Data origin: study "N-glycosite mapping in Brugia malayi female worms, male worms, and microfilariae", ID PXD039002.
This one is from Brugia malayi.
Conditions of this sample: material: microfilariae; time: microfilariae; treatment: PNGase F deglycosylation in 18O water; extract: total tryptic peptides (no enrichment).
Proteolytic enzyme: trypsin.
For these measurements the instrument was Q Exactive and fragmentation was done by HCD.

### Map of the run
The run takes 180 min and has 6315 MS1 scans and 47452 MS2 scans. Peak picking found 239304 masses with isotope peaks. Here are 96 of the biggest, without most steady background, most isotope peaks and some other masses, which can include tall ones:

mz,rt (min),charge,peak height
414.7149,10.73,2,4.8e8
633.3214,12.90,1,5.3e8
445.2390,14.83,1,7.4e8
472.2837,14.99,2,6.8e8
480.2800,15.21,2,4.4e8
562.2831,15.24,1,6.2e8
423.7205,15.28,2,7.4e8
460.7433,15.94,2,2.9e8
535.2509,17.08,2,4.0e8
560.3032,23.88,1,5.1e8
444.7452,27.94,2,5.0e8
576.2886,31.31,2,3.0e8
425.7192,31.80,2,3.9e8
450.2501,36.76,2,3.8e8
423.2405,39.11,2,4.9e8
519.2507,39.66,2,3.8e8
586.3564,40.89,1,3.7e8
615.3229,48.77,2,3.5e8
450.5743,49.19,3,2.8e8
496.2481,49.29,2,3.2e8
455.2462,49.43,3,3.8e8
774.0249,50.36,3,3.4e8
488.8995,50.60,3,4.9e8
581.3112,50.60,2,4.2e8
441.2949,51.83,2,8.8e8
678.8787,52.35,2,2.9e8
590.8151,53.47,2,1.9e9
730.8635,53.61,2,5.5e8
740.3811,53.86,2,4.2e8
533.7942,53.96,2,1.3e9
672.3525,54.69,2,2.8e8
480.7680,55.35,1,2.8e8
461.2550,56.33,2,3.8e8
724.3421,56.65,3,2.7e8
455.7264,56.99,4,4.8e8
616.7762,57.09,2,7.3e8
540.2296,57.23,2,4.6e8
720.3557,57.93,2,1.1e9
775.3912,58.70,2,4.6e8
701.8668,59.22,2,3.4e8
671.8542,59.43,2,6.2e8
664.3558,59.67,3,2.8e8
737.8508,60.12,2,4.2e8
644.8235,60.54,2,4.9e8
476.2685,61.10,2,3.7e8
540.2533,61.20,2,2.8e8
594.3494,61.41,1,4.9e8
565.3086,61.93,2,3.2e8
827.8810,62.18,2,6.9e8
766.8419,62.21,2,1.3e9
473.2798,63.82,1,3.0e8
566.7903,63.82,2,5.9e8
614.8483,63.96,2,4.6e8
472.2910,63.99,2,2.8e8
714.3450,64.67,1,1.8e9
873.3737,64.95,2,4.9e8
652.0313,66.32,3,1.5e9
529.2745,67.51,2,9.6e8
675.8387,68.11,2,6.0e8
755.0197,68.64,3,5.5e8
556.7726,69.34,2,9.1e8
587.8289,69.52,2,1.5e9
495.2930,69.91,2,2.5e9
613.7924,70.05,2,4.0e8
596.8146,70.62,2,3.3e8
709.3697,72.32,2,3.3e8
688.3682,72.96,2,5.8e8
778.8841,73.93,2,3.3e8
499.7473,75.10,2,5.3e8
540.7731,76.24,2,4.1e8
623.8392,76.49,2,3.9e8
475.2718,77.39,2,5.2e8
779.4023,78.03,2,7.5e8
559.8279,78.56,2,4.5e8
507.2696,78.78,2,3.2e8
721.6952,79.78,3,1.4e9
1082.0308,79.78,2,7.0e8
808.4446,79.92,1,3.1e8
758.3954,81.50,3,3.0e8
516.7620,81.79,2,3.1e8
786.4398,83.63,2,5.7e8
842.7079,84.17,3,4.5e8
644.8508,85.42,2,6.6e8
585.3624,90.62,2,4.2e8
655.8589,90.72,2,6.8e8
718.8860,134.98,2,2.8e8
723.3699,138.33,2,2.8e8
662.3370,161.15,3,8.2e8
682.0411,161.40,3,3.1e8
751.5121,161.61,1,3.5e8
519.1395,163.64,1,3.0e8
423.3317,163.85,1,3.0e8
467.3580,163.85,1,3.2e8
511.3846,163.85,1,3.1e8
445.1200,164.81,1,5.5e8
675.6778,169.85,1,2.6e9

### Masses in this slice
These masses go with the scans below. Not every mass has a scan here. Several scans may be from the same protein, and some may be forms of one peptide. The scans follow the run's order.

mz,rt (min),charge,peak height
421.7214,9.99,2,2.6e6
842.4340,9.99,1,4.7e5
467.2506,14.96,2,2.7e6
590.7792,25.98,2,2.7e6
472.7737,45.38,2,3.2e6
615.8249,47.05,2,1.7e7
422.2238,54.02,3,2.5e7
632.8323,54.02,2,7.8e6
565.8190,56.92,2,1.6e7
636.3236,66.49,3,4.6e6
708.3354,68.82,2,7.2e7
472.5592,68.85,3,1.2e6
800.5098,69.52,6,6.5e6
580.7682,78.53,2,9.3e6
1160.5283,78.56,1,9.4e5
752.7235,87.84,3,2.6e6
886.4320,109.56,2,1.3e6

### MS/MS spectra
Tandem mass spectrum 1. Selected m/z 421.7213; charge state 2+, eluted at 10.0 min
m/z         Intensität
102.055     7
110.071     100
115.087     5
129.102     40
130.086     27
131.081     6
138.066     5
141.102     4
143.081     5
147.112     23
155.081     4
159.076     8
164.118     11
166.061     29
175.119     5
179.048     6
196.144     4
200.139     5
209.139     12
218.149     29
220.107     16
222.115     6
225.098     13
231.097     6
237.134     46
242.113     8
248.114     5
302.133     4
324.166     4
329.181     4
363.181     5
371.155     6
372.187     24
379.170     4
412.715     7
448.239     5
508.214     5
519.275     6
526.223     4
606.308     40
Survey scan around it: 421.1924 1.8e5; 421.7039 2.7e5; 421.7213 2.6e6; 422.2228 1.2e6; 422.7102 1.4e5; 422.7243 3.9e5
Identified fragments: 147.112 (y1+), 218.149 (y2+), 448.239 (y4+), 519.275 (y5+), 606.308 (y6+), 372.187 (y7++), 237.134 (b2+), 324.166 (b3+), 129.102 (y1-H2O+), 130.086 (y1-NH3+), 200.139 (y2-H2O+), 329.181 (y3-H2O+), 363.181 (y7-H2O++), 209.139 (a2+), 412.715 (precursor-H2O++), 131.081 (int SA-CO), 159.076 (int SA), 225.098 (int HS), 231.097 (int TE), 302.133 (int ATE), 102.055 (immonium E), 110.071 (immonium H)
Peptide candidates:
  VHSATEAK, high
Source protein: MICOS complex subunit MIC60 (Bma-immt-1, A0A4E9EU79)

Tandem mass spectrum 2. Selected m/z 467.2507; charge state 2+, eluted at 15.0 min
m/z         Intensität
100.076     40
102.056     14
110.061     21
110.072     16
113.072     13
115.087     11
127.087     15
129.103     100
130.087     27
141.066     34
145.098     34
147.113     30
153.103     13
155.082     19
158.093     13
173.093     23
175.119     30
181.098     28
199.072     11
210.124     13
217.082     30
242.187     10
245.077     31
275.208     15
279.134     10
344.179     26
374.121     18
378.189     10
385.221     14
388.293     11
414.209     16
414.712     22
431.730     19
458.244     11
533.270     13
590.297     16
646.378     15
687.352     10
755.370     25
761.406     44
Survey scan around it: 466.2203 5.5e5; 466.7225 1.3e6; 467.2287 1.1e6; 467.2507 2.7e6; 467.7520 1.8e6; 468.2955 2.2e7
Identified fragments: 147.113 (y1+), 275.208 (y2+), 388.293 (y3+), 646.378 (y5+), 761.406 (y6+), 431.730 (y7++), 173.093 (b2+), 129.103 (y1-H2O+), 130.087 (y1-NH3+), 155.082 (b2-H2O+), 145.098 (a2+), 458.244 (precursor-H2O++), 374.121 (int DEE), 102.056 (immonium E)
Peptide candidates:
  ATDEELKK, fairly high
Source protein: Profilin (Bm3826, A0A0I9N6P9)

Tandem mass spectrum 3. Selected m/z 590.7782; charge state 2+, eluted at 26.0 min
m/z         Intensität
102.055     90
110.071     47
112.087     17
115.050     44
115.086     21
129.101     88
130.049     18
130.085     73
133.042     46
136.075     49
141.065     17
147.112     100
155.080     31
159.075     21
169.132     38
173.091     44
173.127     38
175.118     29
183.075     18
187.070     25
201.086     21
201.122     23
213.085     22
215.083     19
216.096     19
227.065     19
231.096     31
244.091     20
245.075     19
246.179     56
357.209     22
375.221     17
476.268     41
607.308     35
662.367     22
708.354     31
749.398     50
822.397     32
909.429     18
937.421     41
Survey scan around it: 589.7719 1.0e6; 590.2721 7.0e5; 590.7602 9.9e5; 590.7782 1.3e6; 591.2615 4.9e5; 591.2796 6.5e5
Identified fragments: 147.112 (y1+), 662.367 (y6+), 749.398 (y7+), 909.429 (y8+), 201.086 (b2+), 129.101 (y1-H2O+), 130.085 (y1-NH3+), 183.075 (b2-H2O+), 102.055 (a1+), 173.091 (a2+), 133.042 (immonium C(cam))
Peptide candidates:
  EAAC(+57.02)SATETIK, high
Source protein: Uncharacterized protein (Bm382, A0A4E9F0U7)

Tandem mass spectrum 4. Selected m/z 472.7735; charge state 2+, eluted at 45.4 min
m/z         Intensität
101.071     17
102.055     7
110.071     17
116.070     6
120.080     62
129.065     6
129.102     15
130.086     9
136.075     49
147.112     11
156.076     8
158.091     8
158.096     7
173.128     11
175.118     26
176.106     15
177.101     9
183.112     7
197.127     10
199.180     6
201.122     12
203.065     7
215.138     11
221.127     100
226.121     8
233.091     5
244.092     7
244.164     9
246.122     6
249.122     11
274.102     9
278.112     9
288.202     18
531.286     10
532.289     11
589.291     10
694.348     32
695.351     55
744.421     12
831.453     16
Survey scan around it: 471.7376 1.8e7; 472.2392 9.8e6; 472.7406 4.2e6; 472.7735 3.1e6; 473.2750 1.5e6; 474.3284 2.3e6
Identified fragments: 147.112 (y1+), 244.164 (y4++), 744.421 (y7+), 831.453 (y8+), 201.122 (b2+), 129.102 (y1-H2O+), 130.086 (y1-NH3+), 183.112 (b2-H2O+), 173.128 (a2+)
Peptide candidates:
  ISDAALNLK, fairly high
Source protein: Uncharacterized protein (Bm382, A0A4E9F0U7)

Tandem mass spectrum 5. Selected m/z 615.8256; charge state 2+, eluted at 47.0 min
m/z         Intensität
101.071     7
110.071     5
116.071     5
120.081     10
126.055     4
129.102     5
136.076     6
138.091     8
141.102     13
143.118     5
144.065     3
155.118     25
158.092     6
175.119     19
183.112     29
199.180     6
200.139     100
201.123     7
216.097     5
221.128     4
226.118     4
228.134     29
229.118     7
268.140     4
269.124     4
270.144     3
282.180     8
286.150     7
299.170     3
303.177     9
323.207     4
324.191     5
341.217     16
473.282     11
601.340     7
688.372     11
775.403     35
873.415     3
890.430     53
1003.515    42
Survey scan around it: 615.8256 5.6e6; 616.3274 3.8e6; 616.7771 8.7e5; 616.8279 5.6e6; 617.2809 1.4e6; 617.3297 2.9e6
Identified fragments: 175.119 (y1+), 303.177 (y2+), 473.282 (y4+), 601.340 (y5+), 688.372 (y6+), 775.403 (y7+), 890.430 (y8+), 1003.515 (y9+), 228.134 (b2+), 341.217 (b3+), 158.092 (y1-NH3+), 286.150 (y2-NH3+), 323.207 (b3-H2O+), 324.191 (b3-NH3+), 200.139 (a2+), 201.123 (int LD-CO), 216.097 (int SQ), 229.118 (int LD), 299.170 (int QGI), 101.071 (immonium Q)
Peptide candidates:
  NLLDSSQGIQR, high
Source protein: Profilin (Bm3826, A0A0I9N6P9)

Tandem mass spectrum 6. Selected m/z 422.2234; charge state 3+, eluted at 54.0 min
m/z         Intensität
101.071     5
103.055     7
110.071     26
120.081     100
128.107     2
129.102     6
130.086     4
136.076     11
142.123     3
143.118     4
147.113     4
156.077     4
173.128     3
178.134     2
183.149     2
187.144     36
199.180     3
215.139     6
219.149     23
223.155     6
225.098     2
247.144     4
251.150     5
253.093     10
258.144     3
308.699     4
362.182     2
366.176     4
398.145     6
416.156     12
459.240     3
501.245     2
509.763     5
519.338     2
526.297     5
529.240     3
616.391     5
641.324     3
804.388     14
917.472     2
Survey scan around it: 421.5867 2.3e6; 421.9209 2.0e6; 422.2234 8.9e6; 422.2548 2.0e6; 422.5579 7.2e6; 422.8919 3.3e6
Identified fragments: 147.113 (y1+), 526.297 (y4+), 641.324 (y5+), 804.388 (y6+), 917.472 (y7+), 459.240 (y7++), 509.763 (y8++), 247.144 (b2+), 129.102 (y1-H2O+), 130.086 (y1-NH3+), 258.144 (y2-H2O+), 501.245 (y8-NH3++), 219.149 (a2+), 187.144 (int TL-CO), 215.139 (int TL), 223.155 (int HI-CO), 225.098 (int DH-CO), 251.150 (int HI), 253.093 (int DH), 366.176 (int DHI), 416.156 (int YDH), 529.240 (int LYDH), 110.071 (immonium H), 120.081 (immonium F), 136.076 (immonium Y)
Peptide candidates:
  FVTLYDHIEK, high
Source protein: Profilin (Bm3826, A0A0I9N6P9)

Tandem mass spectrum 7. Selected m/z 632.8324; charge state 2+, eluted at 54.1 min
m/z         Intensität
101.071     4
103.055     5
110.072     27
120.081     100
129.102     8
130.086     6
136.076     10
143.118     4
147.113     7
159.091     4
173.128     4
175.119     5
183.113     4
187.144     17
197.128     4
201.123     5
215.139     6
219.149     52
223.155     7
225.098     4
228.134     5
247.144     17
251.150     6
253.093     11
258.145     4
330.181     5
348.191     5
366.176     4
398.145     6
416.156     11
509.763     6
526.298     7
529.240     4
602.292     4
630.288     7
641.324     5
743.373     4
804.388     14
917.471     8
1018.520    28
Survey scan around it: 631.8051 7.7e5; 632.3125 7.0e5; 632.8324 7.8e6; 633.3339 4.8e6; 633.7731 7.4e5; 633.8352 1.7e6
Same neutral mass as scan 6, in a different charge state and at about the same time. The peaks in common include that scan's b2+, y1+, y4+, y5+, y6+, y7+ and y8++.
Identified fragments: 147.113 (y1+), 526.298 (y4+), 641.324 (y5+), 804.388 (y6+), 917.471 (y7+), 1018.520 (y8+), 509.763 (y8++), 247.144 (b2+), 348.191 (b3+), 129.102 (y1-H2O+), 130.086 (y1-NH3+), 258.145 (y2-H2O+), 330.181 (b3-H2O+), 219.149 (a2+), 173.128 (int VT-CO), 183.113 (int VT-H2O), 187.144 (int TL-CO), 197.128 (int TL-H2O), 201.123 (int VT), 215.139 (int TL), 223.155 (int HI-CO), 225.098 (int DH-CO), 251.150 (int HI), 253.093 (int DH), 366.176 (int DHI), 416.156 (int YDH), 529.240 (int LYDH), 110.072 (immonium H), 120.081 (immonium F), 136.076 (immonium Y)
Peptide candidates:
  FVTLYDHIEK, high
Source protein: Profilin (Bm3826, A0A0I9N6P9)

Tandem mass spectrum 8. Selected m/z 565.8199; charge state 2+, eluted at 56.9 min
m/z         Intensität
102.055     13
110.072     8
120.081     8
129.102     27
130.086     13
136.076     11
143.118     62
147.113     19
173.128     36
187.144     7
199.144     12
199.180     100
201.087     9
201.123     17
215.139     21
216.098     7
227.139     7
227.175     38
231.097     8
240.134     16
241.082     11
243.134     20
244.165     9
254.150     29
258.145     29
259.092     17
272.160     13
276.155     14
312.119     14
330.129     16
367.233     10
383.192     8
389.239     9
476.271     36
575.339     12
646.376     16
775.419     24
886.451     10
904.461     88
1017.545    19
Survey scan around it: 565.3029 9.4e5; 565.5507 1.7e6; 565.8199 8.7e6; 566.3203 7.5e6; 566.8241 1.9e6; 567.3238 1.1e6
Identified fragments: 147.113 (y1+), 276.155 (y2+), 389.239 (y3+), 476.271 (y4+), 575.339 (y5+), 646.376 (y6+), 775.419 (y7+), 904.461 (y8+), 1017.545 (y9+), 227.175 (b2+), 129.102 (y1-H2O+), 130.086 (y1-NH3+), 258.145 (y2-H2O+), 886.451 (y8-H2O+), 199.180 (a2+), 173.128 (int SL-CO), 201.087 (int EA), 201.123 (int SL), 215.139 (int LE-CO), 231.097 (int EE-CO), 241.082 (int EE-H2O), 243.134 (int LE), 259.092 (int EE), 312.119 (int EEA-H2O), 330.129 (int EEA), 102.055 (immonium E)
Peptide candidates:
  ILEEAVSLEK, high
Source protein: MICOS complex subunit MIC60 (Bma-immt-1, A0A4E9EU79)

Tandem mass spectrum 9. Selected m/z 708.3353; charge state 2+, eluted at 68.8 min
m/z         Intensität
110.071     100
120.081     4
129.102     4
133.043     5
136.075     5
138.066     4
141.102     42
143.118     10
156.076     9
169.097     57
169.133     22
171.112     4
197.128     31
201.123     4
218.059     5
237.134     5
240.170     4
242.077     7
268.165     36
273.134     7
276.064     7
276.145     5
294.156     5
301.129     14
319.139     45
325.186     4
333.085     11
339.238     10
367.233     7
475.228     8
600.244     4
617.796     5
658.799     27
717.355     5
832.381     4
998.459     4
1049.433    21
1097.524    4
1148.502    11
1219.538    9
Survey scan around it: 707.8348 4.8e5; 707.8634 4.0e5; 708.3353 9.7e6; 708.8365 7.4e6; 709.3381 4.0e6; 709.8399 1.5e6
Identified fragments: 319.139 (y2+), 475.228 (y4+), 717.355 (y6+), 832.381 (y7+), 1049.433 (y9+), 1148.502 (y10+), 1219.538 (y11+), 658.799 (y12++), 197.128 (b2+), 268.165 (b3+), 367.233 (b4+), 998.459 (b10+), 1097.524 (b11+), 617.796 (b12++), 301.129 (y2-H2O+), 169.133 (a2+), 240.170 (a3+), 339.238 (a4+), 141.102 (int PA-CO), 143.118 (int AV-CO), 169.097 (int PA), 171.112 (int AV), 218.059 (int GC(+57.02)), 237.134 (int VH), 276.064 (int C(+57.02)D), 294.156 (int GVH), 325.186 (int PAVG), 333.085 (int GC(+57.02)D), 600.244 (int PAVGC(+57.02)D), 110.071 (immonium H), 133.043 (immonium C(cam)), 136.075 (immonium Y)
Peptide candidates:
  VPAVGC(+57.02)DLEGVHY, high
Source protein: Profilin (Bm3826, A0A0I9N6P9)

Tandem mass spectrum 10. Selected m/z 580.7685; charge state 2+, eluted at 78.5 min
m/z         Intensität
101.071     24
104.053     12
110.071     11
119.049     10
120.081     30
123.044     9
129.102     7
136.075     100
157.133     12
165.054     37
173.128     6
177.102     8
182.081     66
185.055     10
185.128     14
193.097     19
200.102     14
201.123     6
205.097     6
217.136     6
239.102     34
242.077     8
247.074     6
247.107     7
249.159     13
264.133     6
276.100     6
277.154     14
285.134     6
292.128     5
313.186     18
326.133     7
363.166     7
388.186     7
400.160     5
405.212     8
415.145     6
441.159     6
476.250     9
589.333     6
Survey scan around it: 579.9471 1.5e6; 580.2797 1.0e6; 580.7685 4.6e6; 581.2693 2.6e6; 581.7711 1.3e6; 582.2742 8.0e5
Identified fragments: 182.081 (y1+), 239.102 (y2+), 326.133 (y3+), 441.159 (y4+), 185.128 (b2+), 313.186 (b3+), 476.250 (b4+), 589.333 (b5+), 157.133 (a2+), 200.102 (int AQ), 247.074 (int MD), 249.159 (int YL-CO), 264.133 (int QY-CO), 277.154 (int YL), 292.128 (int QY), 363.166 (int AQY), 405.212 (int QYL), 101.071 (immonium Q), 104.053 (immonium M), 136.075 (immonium Y)
Peptide candidates:
  LAQYLMDSGY, high
Source protein: Profilin (Bm3826, A0A0I9N6P9)

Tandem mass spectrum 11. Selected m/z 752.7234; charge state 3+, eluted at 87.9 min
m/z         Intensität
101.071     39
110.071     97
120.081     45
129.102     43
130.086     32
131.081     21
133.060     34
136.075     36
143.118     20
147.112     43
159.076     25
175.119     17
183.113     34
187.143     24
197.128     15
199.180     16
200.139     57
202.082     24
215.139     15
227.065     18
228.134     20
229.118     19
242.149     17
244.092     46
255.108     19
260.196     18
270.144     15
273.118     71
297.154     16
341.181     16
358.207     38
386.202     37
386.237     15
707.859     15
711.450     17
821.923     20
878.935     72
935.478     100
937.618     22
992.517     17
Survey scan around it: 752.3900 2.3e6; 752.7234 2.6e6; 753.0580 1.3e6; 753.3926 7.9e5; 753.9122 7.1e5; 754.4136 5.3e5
Identified fragments: 147.112 (y1+), 260.196 (y2+), 187.143 (y3++), 707.859 (y13++), 878.935 (y16++), 935.478 (y17++), 159.076 (b2+), 273.118 (b3+), 386.202 (b4+), 129.102 (y1-H2O+), 130.086 (y1-NH3+), 255.108 (b3-H2O+), 131.081 (a2+), 358.207 (a4+), 200.139 (int NI-CO), 202.082 (int SN), 228.134 (int NI), 229.118 (int LD), 244.092 (int DQ), 101.071 (immonium Q), 110.071 (immonium H)
Peptide candidates:
  ASNILDQVDTATSHQTEALLK picked at isotope +1, fairly high
Source protein: Uncharacterized protein (Bm382, A0A4E9F0U7)

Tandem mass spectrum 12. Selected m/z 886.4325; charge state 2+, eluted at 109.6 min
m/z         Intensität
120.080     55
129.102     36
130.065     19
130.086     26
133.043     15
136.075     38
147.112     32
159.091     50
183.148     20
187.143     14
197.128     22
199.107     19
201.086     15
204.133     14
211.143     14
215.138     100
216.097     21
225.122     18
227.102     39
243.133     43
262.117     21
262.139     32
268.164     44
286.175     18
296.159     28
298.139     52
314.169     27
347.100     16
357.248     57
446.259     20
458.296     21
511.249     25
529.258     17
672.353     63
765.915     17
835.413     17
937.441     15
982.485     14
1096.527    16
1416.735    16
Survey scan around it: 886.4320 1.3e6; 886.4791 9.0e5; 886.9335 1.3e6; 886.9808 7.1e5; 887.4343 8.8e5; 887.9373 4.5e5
Identified fragments: 147.112 (y1+), 262.139 (y2+), 446.259 (y4+), 672.353 (y6+), 835.413 (y7+), 982.485 (y8+), 1096.527 (y9+), 201.086 (b2+), 314.169 (b3+), 529.258 (b5+), 937.441 (b8+), 129.102 (y1-H2O+), 130.086 (y1-NH3+), 296.159 (b3-H2O+), 511.249 (b5-H2O+), 286.175 (a3+), 187.143 (int TI-CO), 197.128 (int TI-H2O), 199.107 (int PE-CO), 215.138 (int TI), 216.097 (int NT), 227.102 (int PE), 262.117 (int FN), 298.139 (int PEA), 120.080 (immonium F), 136.075 (immonium Y)
Peptide candidates:
  (+42.01)-GTINTFNFYPEAIDK, high
Source protein: Uncharacterized protein (Bm382, A0A4E9F0U7)

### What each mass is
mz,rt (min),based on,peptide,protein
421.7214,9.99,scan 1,VHSATEAK,Bma-immt-1
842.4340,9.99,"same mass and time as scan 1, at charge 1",VHSATEAK,Bma-immt-1
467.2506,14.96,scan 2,ATDEELKK,Profilin (A0A0I9N6P9)
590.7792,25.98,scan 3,EAAC(+57.02)SATETIK,Bm382
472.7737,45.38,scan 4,ISDAALNLK,Bm382
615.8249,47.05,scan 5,NLLDSSQGIQR,Profilin (A0A0I9N6P9)
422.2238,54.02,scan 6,FVTLYDHIEK,Profilin (A0A0I9N6P9)
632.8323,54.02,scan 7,FVTLYDHIEK,Profilin (A0A0I9N6P9)
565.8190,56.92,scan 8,ILEEAVSLEK,Bma-immt-1
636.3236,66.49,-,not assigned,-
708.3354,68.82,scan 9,VPAVGC(+57.02)DLEGVHY,Profilin (A0A0I9N6P9)
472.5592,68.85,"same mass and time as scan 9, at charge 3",VPAVGC(+57.02)DLEGVHY,Profilin (A0A0I9N6P9)
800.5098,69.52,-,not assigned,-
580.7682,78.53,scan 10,LAQYLMDSGY,Profilin (A0A0I9N6P9)
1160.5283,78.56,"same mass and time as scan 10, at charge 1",LAQYLMDSGY,Profilin (A0A0I9N6P9)
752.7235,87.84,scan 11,ASNILDQVDTATSHQTEALLK picked at isotope +1,Bm382
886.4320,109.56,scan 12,(+42.01)-GTINTFNFYPEAIDK,Bm382

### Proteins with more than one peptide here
- Scans 1 and 8: 2 peptides of MICOS complex subunit MIC60 (Bma-immt-1, A0A4E9EU79). These scans cover residues 138-147 and 174-181 of its 675 residues.
- Scans 2, 5, 6, 7, 9 and 10: 5 peptides of Profilin (Bm3826, A0A0I9N6P9). These scans cover residues 17-27, 50-80 and 128-137 of its 137 residues.
- Scans 3, 4, 11 and 12: 4 peptides of Uncharacterized protein (Bm382, A0A4E9F0U7). These scans cover residues 2-16, 23-33, 36-44 and 47-67 of its 81 residues.